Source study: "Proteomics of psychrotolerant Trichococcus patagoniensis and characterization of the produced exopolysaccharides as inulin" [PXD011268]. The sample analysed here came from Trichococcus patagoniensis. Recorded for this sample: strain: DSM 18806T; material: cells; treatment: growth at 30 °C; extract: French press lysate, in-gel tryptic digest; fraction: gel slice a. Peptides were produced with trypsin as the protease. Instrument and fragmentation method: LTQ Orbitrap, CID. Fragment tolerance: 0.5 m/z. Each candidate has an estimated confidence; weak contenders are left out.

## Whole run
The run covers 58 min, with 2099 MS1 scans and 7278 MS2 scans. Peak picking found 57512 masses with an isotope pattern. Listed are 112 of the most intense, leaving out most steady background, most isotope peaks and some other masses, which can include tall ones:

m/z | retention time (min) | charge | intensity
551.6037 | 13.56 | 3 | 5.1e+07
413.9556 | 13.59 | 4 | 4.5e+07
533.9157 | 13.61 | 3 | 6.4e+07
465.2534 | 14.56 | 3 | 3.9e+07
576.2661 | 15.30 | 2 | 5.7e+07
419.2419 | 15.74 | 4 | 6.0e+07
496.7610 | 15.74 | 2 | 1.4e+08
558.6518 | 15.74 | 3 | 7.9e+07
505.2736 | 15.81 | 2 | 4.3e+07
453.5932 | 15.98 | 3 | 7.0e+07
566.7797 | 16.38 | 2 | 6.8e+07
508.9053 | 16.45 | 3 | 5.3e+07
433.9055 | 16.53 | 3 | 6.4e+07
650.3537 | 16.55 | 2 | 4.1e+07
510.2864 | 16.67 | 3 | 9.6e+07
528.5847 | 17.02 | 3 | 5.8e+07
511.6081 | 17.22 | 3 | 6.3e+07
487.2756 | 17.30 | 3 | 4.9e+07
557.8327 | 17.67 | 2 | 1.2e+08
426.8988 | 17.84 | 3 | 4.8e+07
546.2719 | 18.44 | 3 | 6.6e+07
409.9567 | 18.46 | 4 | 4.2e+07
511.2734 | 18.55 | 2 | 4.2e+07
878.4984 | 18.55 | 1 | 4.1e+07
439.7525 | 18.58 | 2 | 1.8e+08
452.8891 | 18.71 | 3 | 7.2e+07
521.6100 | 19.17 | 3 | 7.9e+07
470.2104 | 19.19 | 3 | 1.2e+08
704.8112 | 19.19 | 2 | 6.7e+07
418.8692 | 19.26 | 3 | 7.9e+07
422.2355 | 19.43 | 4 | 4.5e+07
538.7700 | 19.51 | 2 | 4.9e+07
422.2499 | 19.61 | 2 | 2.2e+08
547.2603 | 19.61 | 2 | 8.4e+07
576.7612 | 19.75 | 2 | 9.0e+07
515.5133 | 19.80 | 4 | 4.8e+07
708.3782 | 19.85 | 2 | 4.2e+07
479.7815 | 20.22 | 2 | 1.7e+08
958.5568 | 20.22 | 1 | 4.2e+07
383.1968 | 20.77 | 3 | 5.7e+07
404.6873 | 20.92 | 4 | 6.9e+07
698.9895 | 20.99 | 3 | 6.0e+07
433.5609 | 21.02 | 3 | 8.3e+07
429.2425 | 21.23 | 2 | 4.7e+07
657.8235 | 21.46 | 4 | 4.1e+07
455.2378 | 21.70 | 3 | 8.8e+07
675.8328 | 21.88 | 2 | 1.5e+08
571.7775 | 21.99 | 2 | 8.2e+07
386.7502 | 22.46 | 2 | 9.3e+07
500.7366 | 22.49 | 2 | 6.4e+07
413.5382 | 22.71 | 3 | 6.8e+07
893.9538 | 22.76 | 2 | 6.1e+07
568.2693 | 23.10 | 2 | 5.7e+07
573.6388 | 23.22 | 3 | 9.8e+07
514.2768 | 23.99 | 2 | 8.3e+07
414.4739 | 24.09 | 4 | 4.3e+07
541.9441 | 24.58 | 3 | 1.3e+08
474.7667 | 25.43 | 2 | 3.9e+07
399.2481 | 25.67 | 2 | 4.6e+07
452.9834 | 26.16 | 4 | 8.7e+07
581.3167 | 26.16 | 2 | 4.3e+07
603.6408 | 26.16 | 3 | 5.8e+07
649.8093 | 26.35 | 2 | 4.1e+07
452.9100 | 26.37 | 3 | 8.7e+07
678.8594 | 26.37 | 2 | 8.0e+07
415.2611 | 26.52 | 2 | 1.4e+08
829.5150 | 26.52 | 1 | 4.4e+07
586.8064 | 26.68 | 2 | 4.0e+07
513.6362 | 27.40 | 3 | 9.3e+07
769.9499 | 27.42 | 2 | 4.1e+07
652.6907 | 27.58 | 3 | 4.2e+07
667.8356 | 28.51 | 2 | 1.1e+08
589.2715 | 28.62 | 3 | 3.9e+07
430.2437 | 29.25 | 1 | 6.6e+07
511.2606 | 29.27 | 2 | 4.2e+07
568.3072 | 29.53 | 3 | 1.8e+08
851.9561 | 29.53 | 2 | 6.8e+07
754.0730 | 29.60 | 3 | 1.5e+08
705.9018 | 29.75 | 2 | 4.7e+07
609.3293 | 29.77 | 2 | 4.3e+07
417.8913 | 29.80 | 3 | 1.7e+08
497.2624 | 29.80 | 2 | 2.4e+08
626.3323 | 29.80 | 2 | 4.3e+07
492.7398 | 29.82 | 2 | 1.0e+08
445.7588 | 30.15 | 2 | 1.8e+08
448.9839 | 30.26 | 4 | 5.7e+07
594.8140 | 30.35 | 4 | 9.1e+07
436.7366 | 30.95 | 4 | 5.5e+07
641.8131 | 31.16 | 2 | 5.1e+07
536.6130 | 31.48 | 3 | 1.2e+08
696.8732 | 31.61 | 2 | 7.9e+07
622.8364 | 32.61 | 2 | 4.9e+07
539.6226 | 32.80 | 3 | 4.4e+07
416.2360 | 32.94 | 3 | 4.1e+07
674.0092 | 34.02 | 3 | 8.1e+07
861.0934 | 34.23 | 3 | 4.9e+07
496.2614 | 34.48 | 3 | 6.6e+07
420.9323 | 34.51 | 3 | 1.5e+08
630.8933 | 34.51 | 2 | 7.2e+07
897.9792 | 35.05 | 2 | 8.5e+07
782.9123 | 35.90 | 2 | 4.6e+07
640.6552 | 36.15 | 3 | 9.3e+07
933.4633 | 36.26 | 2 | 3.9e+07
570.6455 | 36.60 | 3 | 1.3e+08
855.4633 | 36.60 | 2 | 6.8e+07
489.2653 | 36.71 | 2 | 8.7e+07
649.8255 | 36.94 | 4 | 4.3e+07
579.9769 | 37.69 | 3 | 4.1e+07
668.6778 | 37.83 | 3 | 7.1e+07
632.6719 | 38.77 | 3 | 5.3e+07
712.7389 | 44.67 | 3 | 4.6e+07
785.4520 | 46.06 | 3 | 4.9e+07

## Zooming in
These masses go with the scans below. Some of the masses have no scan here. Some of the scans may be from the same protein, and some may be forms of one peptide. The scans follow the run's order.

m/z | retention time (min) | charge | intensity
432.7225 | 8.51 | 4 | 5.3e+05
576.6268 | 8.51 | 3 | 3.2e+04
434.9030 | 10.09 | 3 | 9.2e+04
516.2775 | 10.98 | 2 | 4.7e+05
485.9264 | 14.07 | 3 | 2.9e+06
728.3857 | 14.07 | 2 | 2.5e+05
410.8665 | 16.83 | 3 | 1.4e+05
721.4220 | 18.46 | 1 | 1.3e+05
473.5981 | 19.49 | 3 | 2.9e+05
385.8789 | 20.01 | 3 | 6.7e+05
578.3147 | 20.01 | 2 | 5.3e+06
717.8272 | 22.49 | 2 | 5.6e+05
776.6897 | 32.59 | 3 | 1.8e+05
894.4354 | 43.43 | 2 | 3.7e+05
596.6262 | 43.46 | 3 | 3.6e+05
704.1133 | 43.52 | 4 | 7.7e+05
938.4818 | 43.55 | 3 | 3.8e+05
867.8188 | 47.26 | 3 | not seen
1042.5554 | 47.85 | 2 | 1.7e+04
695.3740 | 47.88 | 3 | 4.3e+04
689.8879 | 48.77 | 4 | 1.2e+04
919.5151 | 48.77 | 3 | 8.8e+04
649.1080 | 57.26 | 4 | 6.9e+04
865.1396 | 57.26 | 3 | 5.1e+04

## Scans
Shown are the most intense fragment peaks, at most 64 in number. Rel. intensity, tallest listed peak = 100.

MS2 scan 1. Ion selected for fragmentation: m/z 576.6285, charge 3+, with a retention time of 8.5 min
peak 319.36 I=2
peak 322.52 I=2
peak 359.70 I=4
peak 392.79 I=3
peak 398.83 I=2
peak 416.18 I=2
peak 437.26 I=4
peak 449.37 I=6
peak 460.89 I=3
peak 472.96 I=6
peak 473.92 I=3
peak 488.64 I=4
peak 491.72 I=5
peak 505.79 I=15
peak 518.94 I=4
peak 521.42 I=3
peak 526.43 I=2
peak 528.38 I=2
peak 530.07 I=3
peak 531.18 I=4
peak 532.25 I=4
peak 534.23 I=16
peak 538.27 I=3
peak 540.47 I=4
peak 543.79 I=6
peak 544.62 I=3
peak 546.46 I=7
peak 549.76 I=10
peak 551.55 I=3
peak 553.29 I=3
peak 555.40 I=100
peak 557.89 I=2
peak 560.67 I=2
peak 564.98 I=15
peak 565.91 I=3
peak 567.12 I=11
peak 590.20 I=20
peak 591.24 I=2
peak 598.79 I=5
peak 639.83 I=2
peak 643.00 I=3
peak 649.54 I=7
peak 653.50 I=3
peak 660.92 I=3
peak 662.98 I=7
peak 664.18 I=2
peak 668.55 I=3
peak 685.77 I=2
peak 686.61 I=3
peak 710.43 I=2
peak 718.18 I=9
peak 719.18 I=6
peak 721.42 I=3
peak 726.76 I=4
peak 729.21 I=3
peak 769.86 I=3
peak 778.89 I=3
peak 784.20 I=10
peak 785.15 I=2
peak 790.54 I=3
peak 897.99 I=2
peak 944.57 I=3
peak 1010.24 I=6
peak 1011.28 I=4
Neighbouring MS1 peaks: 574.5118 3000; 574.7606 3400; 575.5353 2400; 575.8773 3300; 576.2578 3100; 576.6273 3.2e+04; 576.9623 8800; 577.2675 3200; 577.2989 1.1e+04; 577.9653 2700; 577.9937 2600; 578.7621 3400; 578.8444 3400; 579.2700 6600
Peak assignments: 590.20 y5, 718.18 y6, 532.25 b4, 784.20 b6, 505.79 b8++, 591.24 y5 M+1, 785.15 b6 M+1
Peptide: M(ox)QQKHDLIKGM(ox)NPR - high, 99%
Protein: ATP-dependent DNA helicase (C8U37_10698, A0A2T5IMH2)

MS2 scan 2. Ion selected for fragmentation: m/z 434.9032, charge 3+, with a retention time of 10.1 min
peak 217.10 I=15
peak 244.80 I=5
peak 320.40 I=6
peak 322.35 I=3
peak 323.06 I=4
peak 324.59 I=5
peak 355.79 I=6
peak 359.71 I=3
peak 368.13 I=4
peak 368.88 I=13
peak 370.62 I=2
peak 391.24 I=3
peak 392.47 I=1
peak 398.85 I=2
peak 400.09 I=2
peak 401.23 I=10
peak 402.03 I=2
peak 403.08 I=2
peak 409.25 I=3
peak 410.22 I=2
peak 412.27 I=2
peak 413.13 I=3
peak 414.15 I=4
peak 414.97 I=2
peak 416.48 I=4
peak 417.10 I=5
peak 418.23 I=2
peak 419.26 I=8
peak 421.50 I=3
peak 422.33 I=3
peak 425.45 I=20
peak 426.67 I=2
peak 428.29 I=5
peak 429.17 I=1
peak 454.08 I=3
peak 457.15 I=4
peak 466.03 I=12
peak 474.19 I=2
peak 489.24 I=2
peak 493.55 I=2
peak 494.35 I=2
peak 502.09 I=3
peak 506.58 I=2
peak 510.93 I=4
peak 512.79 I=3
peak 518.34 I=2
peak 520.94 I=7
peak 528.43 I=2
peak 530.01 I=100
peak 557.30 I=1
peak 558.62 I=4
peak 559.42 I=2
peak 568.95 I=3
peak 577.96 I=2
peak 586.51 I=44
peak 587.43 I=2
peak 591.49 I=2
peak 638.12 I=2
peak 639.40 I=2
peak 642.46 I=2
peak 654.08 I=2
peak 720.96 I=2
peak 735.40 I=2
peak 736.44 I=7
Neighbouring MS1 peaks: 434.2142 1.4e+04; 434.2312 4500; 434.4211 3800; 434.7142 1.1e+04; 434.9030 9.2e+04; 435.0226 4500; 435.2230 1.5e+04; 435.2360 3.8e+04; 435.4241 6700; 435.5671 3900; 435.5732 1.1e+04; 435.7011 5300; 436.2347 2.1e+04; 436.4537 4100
Peak assignments: 401.23 y6++, 466.03 y7++, 530.01 y8++, 586.51 y9++, 502.09 b4, 217.10 a2
Peptide: MLQEVRENKR - high, 98%
Protein: ATP-dependent DNA helicase (C8U37_10698, A0A2T5IMH2)

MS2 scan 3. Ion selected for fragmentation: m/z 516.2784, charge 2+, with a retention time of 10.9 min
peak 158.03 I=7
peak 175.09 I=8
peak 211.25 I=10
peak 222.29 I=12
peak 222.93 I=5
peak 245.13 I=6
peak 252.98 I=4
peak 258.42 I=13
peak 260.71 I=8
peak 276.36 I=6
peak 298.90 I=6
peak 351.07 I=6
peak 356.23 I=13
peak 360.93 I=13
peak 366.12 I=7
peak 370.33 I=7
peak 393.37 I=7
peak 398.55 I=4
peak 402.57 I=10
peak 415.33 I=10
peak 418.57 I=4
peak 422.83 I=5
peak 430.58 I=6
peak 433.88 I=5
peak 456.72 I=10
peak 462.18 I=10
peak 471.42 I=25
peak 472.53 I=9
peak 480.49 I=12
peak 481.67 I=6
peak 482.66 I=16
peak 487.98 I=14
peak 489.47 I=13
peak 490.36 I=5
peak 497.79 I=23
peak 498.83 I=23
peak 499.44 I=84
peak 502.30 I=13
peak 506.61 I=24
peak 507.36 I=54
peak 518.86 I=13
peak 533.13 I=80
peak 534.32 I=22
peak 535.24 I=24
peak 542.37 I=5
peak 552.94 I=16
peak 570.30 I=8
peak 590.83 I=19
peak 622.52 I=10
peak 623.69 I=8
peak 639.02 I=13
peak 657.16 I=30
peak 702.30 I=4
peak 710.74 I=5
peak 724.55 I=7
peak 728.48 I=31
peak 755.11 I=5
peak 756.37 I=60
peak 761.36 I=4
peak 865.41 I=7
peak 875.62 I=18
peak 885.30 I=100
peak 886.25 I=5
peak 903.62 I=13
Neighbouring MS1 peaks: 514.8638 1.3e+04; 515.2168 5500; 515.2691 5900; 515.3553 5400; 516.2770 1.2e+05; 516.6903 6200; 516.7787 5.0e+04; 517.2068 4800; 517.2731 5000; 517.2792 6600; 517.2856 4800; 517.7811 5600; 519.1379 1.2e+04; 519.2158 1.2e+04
Peak assignments: 462.18 y4, 533.13 y5, 570.30 b6, 657.16 b7, 756.37 b8, 885.30 b9, 366.12 b4-H2O, 356.23 a4, 507.36 parent-H2O++, 534.32 y5 M+1, 886.25 b9 M+1
Peptide: RGIGDASVEK - high, 99%
Protein: ATP-dependent DNA helicase (C8U37_10698, A0A2T5IMH2)

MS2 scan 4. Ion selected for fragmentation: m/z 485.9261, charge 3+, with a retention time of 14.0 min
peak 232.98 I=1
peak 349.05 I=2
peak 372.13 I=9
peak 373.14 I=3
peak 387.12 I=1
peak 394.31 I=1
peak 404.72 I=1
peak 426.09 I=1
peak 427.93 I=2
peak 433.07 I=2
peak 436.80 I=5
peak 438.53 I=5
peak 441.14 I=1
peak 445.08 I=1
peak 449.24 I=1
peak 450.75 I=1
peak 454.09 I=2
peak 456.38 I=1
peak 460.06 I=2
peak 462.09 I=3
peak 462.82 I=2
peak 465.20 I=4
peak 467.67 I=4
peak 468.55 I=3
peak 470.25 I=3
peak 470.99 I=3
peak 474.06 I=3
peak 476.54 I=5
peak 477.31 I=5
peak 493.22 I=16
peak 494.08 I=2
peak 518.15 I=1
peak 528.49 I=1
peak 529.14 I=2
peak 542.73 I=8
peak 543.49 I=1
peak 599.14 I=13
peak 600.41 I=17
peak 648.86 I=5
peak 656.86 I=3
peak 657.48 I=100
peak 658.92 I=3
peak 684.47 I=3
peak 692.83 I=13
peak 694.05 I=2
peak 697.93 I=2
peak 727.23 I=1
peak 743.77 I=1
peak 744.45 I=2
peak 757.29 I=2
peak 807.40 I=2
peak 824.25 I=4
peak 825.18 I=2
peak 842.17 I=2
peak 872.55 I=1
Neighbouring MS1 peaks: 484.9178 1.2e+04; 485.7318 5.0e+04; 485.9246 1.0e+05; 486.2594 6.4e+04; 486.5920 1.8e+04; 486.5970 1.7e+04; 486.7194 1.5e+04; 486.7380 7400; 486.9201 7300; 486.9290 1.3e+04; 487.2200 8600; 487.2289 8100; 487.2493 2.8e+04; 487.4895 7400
Peak assignments: 436.80 y7++, 493.22 y8++, 542.73 y9++, 600.41 y10++, 657.48 y11++, 692.83 y12++, 372.13 b4, 373.14 b4 M+1
Peptide: AANDVIQNNVNRK - high, 99%
Protein: ATP-dependent DNA helicase (C8U37_10698, A0A2T5IMH2)

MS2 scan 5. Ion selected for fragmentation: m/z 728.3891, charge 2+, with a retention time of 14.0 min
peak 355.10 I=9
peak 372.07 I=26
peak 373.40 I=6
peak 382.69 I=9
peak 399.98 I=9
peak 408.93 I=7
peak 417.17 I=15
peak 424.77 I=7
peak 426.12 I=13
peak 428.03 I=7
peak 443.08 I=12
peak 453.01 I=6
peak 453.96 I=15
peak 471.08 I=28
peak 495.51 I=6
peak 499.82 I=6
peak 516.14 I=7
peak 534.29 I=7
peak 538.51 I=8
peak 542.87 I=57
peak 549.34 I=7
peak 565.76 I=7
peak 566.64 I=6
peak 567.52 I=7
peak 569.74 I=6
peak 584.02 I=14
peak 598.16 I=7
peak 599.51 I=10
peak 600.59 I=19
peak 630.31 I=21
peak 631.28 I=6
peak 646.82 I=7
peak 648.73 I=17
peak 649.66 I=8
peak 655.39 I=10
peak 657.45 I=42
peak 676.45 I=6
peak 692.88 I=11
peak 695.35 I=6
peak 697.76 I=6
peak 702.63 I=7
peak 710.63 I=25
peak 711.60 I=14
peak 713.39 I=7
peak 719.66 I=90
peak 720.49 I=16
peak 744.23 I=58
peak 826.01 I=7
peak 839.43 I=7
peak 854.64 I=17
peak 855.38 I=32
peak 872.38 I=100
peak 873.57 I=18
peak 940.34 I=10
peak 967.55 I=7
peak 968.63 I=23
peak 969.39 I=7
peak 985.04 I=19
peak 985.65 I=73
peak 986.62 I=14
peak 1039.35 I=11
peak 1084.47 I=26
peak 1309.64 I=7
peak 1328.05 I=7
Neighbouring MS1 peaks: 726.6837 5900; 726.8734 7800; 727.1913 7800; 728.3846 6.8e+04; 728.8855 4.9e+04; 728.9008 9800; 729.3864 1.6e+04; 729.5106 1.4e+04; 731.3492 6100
Same neutral mass as scan 4, in a different charge state and at about the same time. The peaks in common include that scan's b4, y9++, y10++, y11++ and y12++.
Peak assignments: 417.17 y3, 516.14 y4, 630.31 y5, 744.23 y6, 872.38 y7, 985.65 y8, 1084.47 y9, 542.87 y9++, 600.59 y10++, 657.45 y11++, 692.88 y12++, 372.07 b4, 471.08 b5, 584.02 b6, 940.34 b9, 1039.35 b10, 1309.64 b12, 655.39 b12++, 855.38 y7-NH3, 967.55 y8-H2O, 355.10 b4-NH3, 453.01 b5-H2O, 453.96 b5-NH3, 695.35 b7-NH3, 443.08 a5, 719.66 parent-H2O++, 631.28 y5 M+1, 873.57 y7 M+1, 986.62 y8 M+1
Peptide: AANDVIQNNVNRK - high, 99%
Protein: ATP-dependent DNA helicase (C8U37_10698, A0A2T5IMH2)

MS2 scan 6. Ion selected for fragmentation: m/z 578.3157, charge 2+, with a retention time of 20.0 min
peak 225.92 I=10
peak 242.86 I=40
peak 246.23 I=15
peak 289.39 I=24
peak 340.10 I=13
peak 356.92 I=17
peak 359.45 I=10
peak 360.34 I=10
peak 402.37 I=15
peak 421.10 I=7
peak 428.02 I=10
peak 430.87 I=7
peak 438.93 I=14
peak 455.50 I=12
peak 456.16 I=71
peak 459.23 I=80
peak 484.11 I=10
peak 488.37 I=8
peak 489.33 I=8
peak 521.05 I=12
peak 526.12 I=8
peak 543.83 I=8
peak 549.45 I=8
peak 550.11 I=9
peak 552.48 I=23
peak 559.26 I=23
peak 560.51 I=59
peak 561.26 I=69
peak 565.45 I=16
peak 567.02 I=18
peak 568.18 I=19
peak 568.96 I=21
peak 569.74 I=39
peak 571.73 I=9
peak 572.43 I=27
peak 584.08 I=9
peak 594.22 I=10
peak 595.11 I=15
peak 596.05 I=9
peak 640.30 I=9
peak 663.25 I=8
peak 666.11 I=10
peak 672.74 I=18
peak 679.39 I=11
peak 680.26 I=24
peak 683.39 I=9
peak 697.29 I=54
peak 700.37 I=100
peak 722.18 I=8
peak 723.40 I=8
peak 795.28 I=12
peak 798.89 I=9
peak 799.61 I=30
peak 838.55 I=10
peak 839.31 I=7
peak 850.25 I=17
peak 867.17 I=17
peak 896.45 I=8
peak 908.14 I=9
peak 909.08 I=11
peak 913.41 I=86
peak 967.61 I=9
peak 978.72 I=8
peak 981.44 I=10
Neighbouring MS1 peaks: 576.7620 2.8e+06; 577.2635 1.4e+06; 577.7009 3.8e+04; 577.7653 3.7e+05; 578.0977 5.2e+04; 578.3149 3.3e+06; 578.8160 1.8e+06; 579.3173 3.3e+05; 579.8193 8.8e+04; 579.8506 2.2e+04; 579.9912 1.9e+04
Peak assignments: 402.37 y3, 459.23 y4, 572.43 y5, 700.37 y6, 799.61 y7, 913.41 y8, 242.86 b2, 356.92 b3, 456.16 b4, 584.08 b5, 697.29 b6, 981.44 b9, 896.45 y8-NH3, 225.92 b2-NH3, 340.10 b3-NH3, 679.39 b6-H2O, 680.26 b6-NH3, 569.74 parent-H2O++
Peptide: NQNVQLGLNR - high, 99%
Protein: Penicillin-binding protein 1A (C8U37_10786, A0A2T5ILL5)

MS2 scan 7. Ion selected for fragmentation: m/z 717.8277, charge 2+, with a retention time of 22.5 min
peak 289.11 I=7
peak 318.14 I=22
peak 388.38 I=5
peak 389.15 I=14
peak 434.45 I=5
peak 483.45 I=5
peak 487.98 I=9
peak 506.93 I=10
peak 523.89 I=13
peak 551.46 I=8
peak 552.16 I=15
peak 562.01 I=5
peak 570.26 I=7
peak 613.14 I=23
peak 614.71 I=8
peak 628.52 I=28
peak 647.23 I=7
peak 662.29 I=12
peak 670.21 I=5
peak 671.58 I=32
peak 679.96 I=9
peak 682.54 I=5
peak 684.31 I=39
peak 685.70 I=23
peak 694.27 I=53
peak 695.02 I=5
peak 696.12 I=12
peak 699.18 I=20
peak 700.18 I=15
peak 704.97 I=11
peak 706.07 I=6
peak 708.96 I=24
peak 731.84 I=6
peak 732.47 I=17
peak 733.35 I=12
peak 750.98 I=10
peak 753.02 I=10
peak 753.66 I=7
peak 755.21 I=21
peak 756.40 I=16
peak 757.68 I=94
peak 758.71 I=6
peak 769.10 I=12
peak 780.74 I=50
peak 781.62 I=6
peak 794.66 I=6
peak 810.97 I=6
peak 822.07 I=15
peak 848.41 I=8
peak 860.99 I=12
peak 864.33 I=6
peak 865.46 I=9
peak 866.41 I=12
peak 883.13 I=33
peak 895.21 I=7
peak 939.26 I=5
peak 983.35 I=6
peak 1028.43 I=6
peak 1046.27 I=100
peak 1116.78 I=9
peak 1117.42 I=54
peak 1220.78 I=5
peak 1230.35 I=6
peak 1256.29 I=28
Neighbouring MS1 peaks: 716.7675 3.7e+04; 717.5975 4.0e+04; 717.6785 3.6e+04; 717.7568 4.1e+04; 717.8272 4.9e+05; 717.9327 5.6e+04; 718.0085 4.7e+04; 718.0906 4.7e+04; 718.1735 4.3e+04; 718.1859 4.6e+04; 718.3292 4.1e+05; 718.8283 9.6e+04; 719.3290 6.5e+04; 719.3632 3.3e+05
Peak assignments: 883.13 y7, 1046.27 y8, 523.89 y8++, 1117.42 y9, 318.14 b3, 552.16 b5, 699.18 b6, 866.41 y7-NH3, 895.21 b8-H2O, 389.15 b4 or y3-H2O, 708.96 parent-H2O++
Peptide: ESTAYM(ox)ITDM(ox)LK - low, 50%
Protein: Penicillin-binding protein 1A (C8U37_10786, A0A2T5ILL5), if the peptide is right

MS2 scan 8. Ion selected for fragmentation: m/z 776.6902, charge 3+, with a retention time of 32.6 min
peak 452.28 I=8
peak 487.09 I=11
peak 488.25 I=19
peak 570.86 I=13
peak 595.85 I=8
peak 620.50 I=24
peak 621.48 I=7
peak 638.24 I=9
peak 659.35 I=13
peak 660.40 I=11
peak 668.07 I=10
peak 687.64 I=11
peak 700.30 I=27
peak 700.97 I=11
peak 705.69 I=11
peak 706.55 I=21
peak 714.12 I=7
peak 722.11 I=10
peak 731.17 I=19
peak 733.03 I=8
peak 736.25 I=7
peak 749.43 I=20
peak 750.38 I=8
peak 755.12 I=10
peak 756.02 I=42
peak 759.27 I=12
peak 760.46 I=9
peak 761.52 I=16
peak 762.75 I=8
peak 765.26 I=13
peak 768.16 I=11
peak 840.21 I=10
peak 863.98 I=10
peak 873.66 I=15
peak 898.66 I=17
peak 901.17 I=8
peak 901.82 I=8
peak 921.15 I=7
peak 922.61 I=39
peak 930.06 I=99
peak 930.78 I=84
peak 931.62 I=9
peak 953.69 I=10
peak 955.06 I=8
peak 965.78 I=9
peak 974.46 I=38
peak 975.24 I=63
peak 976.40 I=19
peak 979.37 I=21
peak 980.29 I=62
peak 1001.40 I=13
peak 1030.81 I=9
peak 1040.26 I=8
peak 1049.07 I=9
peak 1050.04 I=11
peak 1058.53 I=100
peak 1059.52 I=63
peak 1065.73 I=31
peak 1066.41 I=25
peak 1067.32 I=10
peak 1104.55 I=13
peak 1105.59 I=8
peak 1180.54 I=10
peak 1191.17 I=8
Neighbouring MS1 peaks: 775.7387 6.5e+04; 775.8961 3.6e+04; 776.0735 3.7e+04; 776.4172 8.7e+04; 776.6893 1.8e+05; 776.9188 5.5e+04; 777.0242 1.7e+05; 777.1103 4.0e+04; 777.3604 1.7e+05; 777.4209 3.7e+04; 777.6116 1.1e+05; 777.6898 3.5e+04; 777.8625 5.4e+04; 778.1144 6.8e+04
Peak assignments: 570.86 y9++, 901.17 y14++, 930.06 y15++, 979.37 y16++, 1058.53 y18++, 638.24 b12++, 921.15 y15-H2O++, 620.50 y10++ or y15+++
Peptide: LVGTVGNDM(ox)WVSTFHSM(ox)C(cam)VR - medium, 65%
Protein: ATP-dependent DNA helicase (C8U37_10698, A0A2T5IMH2), if the peptide is right

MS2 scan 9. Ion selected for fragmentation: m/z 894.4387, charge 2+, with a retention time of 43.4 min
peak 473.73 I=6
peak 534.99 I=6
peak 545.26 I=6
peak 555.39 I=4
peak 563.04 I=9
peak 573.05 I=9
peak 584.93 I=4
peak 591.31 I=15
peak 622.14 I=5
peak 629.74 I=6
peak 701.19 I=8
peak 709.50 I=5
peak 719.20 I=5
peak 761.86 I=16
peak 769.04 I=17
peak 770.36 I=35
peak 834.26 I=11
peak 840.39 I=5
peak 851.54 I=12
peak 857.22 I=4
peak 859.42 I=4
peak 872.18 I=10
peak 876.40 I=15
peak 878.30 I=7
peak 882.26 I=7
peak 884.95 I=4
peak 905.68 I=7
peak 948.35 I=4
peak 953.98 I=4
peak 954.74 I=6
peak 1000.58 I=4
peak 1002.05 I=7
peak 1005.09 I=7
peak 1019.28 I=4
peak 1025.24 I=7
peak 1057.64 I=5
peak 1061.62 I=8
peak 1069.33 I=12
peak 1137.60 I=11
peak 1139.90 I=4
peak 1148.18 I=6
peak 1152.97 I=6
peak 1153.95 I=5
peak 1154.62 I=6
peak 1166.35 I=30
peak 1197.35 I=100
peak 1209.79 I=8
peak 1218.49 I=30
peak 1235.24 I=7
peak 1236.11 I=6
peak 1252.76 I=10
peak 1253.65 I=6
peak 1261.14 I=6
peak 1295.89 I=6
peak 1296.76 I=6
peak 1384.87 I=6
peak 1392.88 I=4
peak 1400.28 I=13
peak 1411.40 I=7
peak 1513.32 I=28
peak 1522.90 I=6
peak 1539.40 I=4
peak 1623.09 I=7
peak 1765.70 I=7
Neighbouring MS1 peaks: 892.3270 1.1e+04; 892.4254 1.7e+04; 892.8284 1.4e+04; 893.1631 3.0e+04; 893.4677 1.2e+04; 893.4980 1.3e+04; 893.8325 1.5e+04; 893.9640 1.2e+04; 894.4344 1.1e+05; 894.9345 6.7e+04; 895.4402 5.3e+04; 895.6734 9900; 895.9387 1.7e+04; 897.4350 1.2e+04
Peak assignments: 622.14 y5, 769.04 y6, 840.39 y7, 1069.33 y9, 1197.35 y11, 1411.40 y13, 1539.40 y14, 770.36 y14++, 591.31 b5, 719.20 b7, 834.26 b8, 948.35 b9, 1019.28 b10, 1166.35 b11, 1400.28 b13, 1513.32 b14, 573.05 b5-H2O, 701.19 b7-H2O, 1148.18 b11-H2O, 1235.24 b12-H2O, 563.04 a5, 1236.11 b12-H2O M+1
Peptide: TFQDVGADNAFSFLQK - high, 99%
Protein: Penicillin-binding protein 1A (C8U37_10786, A0A2T5ILL5)

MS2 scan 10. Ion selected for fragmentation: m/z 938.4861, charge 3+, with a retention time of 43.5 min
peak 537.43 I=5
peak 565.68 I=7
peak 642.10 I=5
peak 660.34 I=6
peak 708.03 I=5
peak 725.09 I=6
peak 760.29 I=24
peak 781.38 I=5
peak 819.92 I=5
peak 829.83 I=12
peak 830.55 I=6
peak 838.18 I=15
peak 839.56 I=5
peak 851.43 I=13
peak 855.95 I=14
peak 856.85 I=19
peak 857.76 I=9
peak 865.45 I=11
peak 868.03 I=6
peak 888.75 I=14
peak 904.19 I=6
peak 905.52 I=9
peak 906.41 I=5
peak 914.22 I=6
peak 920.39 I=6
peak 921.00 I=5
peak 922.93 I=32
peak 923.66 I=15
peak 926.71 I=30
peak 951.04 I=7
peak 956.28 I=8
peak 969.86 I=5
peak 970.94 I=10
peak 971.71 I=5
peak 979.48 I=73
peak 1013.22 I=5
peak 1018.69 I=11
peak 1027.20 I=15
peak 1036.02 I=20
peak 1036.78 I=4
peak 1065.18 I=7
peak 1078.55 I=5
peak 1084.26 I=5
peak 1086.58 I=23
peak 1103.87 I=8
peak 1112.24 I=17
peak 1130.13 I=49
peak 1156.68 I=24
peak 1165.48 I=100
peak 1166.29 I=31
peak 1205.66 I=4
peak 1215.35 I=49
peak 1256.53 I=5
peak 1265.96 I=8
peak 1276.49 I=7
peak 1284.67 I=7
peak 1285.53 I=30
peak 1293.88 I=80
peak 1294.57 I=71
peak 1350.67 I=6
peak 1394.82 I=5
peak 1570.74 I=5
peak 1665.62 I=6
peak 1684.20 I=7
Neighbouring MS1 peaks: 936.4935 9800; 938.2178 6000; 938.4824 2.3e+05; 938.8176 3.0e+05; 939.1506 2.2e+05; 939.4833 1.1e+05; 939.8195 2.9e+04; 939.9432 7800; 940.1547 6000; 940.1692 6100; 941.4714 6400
Peak assignments: 760.29 y7, 829.83 y15++, 865.45 y16++, 922.93 y17++, 979.48 y18++, 1036.02 y19++, 1086.58 y20++, 1130.13 y21++, 1165.48 y22++, 1215.35 y23++, 1265.96 y24++, 1293.88 y25++, 1350.67 y26++, 1570.74 b16, 1156.68 y22-H2O++, 537.43 b6-H2O, 1018.69 b20-H2O++, 1027.20 y19-H2O++ or b20++, 1285.53 y25-H2O++ or y25-NH3++
Peptide: LIGTVASTILDADGNEIKEIGGNDQNR - high, 99%
Protein: Penicillin-binding protein 1A (C8U37_10786, A0A2T5ILL5)

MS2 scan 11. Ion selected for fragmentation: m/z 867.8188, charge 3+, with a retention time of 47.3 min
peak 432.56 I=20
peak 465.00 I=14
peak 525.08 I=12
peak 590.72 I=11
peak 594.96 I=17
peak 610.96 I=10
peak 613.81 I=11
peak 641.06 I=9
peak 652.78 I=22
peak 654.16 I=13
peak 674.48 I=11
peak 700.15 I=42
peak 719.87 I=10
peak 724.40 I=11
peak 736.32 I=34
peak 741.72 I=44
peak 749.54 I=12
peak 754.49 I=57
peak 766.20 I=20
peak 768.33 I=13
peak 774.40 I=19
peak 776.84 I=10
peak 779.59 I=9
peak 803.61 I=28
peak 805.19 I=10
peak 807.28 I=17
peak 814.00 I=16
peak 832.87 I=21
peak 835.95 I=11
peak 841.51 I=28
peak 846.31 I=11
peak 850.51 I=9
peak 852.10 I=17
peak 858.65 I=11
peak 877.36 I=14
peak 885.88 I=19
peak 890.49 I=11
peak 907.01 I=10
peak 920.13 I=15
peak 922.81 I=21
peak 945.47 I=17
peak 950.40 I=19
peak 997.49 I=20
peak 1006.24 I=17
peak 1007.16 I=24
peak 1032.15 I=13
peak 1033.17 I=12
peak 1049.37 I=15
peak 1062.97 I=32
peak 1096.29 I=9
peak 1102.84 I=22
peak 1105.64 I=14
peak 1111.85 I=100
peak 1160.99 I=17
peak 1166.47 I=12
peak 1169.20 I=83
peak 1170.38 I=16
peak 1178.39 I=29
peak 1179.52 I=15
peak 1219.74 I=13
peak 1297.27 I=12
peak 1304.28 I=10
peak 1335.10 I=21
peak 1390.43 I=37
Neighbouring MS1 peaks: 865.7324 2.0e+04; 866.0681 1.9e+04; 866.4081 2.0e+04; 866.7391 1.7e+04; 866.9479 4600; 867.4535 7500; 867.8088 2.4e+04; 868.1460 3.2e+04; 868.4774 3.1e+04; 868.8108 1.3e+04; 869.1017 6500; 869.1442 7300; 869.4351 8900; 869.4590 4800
Peak assignments: 736.32 y6, 807.28 y7, 652.78 y12++, 885.88 y17++, 950.40 y18++, 1062.97 y20++, 1111.85 y21++, 1169.20 y22++, 465.00 b8++, 841.51 b16++, 741.72 b14++ or y21+++
Peptide: YTDPILKPGPNTPSSLIATELFVK - high, 99%
Protein: Penicillin-binding protein 1A (C8U37_10786, A0A2T5ILL5)

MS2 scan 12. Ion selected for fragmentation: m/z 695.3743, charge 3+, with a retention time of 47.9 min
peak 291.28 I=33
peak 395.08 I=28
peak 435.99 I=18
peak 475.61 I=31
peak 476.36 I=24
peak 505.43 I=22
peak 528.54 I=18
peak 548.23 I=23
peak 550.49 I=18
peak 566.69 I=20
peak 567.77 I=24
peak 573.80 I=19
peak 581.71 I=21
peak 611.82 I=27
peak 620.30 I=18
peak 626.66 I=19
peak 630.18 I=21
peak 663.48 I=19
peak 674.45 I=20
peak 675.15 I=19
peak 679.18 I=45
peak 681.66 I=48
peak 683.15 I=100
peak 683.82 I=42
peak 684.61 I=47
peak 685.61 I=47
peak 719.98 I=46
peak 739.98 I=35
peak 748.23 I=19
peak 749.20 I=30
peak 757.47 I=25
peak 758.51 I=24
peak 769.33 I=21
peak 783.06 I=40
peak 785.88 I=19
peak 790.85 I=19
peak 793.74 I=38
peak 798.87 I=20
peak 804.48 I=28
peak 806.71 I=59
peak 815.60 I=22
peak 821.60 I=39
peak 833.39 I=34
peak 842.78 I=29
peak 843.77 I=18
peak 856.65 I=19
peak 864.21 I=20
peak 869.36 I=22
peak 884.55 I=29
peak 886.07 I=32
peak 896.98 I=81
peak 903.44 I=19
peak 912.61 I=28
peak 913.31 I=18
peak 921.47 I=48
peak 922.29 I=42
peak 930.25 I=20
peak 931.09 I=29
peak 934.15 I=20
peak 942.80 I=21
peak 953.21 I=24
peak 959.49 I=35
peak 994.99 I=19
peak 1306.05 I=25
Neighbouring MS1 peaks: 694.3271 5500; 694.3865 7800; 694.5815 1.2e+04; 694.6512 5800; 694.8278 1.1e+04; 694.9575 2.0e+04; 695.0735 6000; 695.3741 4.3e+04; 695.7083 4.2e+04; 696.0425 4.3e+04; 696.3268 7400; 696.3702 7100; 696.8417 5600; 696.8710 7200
Peak assignments: 291.28 y3, 476.36 y6, 793.74 y17++, 833.39 b17++, 869.36 b18++
Peptide: QAEAVLATEGPLLIMAGAGSGK - fairly high, 90%
Protein: ATP-dependent DNA helicase (C8U37_10698, A0A2T5IMH2)

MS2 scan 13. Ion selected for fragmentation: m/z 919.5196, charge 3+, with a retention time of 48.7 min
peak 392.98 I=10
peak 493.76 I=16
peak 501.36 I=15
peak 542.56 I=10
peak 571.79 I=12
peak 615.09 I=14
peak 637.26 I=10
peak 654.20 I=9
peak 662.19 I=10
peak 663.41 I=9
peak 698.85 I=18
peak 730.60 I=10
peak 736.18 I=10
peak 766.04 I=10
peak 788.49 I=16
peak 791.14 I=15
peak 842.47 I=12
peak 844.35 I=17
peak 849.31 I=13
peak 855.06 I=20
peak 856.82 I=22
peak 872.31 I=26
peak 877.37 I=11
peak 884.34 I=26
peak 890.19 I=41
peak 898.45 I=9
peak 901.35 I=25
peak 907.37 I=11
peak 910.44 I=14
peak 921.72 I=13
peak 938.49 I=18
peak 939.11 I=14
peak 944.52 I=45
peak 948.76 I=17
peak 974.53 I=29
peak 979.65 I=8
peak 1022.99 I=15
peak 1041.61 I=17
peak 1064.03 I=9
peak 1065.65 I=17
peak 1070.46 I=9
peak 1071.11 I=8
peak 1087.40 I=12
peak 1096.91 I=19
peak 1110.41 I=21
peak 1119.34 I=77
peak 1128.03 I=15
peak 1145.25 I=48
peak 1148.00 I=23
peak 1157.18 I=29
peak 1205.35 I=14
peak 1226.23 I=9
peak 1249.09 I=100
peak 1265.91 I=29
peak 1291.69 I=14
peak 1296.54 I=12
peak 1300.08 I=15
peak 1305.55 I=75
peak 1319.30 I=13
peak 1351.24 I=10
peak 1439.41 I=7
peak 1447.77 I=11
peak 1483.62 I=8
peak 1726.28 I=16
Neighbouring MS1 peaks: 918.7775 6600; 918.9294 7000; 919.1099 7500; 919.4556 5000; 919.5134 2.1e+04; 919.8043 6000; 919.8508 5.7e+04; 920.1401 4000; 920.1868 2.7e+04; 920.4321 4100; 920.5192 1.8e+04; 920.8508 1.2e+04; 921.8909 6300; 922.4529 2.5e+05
Peak assignments: 501.36 y4, 730.60 y6, 944.52 y8, 766.04 y15++, 1145.25 y22++, 1265.91 y25++, 1041.61 b10, 698.85 b14++, 1483.62 b15, 907.37 b19++, 1249.09 b25++, 1305.55 b26++, 948.76 b20-H2O++, 1119.34 b23-H2O++
Peptide: IIGALFANLQQGGISQGGSTITQQLIK - fairly high, 90%
Protein: Penicillin-binding protein 1A (C8U37_10786, A0A2T5ILL5)

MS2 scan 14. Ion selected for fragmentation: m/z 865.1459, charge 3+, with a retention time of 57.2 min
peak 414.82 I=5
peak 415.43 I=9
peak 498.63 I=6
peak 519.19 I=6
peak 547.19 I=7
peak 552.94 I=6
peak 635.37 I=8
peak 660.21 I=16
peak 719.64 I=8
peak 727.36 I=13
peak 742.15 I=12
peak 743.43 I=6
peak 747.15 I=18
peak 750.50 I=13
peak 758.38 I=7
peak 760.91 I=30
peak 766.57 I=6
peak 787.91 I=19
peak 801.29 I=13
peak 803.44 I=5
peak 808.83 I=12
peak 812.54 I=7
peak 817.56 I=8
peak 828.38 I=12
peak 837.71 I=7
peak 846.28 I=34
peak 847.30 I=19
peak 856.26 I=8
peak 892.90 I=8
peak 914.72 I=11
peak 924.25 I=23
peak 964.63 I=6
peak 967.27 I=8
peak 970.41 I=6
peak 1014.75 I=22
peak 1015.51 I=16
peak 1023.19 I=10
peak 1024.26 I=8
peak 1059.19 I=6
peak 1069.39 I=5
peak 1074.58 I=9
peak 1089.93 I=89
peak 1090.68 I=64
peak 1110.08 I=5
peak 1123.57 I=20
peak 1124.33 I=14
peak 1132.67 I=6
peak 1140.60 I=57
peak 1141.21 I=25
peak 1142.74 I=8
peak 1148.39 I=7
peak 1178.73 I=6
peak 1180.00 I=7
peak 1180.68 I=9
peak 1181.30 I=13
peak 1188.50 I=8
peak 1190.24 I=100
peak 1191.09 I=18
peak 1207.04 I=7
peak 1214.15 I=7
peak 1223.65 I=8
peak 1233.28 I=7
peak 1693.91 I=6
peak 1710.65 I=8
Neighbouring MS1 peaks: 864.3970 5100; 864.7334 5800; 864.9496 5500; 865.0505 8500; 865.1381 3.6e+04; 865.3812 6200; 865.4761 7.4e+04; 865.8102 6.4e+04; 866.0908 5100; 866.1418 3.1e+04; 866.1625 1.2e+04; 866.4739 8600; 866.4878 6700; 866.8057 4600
Peak assignments: 547.19 y4, 660.21 y5, 747.15 y6, 846.28 y7, 743.43 y13++, 1710.65 y15, 1089.93 y19++, 727.36 y19+++, 1140.60 y20++, 760.91 y20+++, 1190.24 y21++, 924.25 b17++, 828.38 y7-H2O, 1181.30 y21-H2O++, 808.83 b15-H2O++, 847.30 y7 M+1
Peptide: TLVTPEEIPQVLKDAIVSIEDQR - fairly high, 90%
Protein: Penicillin-binding protein 1A (C8U37_10786, A0A2T5ILL5)

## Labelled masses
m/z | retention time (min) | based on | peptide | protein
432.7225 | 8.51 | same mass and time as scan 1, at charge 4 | M(ox)QQKHDLIKGM(ox)NPR | ATP-dependent DNA helicase (A0A2T5IMH2)
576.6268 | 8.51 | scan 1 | M(ox)QQKHDLIKGM(ox)NPR | ATP-dependent DNA helicase (A0A2T5IMH2)
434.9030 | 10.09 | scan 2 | MLQEVRENKR | ATP-dependent DNA helicase (A0A2T5IMH2)
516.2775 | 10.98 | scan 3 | RGIGDASVEK | ATP-dependent DNA helicase (A0A2T5IMH2)
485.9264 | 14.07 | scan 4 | AANDVIQNNVNRK | ATP-dependent DNA helicase (A0A2T5IMH2)
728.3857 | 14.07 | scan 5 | AANDVIQNNVNRK | ATP-dependent DNA helicase (A0A2T5IMH2)
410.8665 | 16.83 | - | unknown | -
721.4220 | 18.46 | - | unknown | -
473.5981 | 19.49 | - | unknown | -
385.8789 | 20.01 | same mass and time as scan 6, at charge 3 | NQNVQLGLNR | Penicillin-binding protein 1A (A0A2T5ILL5)
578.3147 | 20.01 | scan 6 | NQNVQLGLNR | Penicillin-binding protein 1A (A0A2T5ILL5)
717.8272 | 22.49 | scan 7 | ESTAYM(ox)ITDM(ox)LK (uncertain) | Penicillin-binding protein 1A (A0A2T5ILL5), if the peptide is right
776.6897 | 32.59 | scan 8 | LVGTVGNDM(ox)WVSTFHSM(ox)C(cam)VR (uncertain) | ATP-dependent DNA helicase (A0A2T5IMH2), if the peptide is right
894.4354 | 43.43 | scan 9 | TFQDVGADNAFSFLQK | Penicillin-binding protein 1A (A0A2T5ILL5)
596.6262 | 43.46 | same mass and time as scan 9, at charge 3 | TFQDVGADNAFSFLQK | Penicillin-binding protein 1A (A0A2T5ILL5)
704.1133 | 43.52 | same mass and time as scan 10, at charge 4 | LIGTVASTILDADGNEIKEIGGNDQNR | Penicillin-binding protein 1A (A0A2T5ILL5)
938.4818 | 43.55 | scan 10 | LIGTVASTILDADGNEIKEIGGNDQNR | Penicillin-binding protein 1A (A0A2T5ILL5)
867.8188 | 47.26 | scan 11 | YTDPILKPGPNTPSSLIATELFVK | Penicillin-binding protein 1A (A0A2T5ILL5)
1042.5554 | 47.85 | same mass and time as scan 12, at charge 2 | QAEAVLATEGPLLIMAGAGSGK | ATP-dependent DNA helicase (A0A2T5IMH2)
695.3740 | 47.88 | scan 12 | QAEAVLATEGPLLIMAGAGSGK | ATP-dependent DNA helicase (A0A2T5IMH2)
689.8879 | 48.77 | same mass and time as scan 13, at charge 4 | IIGALFANLQQGGISQGGSTITQQLIK | Penicillin-binding protein 1A (A0A2T5ILL5)
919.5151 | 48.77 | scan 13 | IIGALFANLQQGGISQGGSTITQQLIK | Penicillin-binding protein 1A (A0A2T5ILL5)
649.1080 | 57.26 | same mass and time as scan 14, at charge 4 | TLVTPEEIPQVLKDAIVSIEDQR | Penicillin-binding protein 1A (A0A2T5ILL5)
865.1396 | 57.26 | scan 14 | TLVTPEEIPQVLKDAIVSIEDQR | Penicillin-binding protein 1A (A0A2T5ILL5)

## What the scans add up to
- Scans 1, 2, 3, 4, 5 and 12: 5 peptides of ATP-dependent DNA helicase (C8U37_10698, A0A2T5IMH2). These scans cover residues 1-36, 294-306, 339-348 and 419-428 of its 757 residues. Scan 8 may belong here too.
- Scans 6, 9, 10, 11, 13 and 14: 6 peptides of Penicillin-binding protein 1A (C8U37_10786, A0A2T5ILL5). These scans cover residues 82-131, 143-169, 387-396, 470-485 and 682-705 of its 854 residues. Scan 7 may belong here too.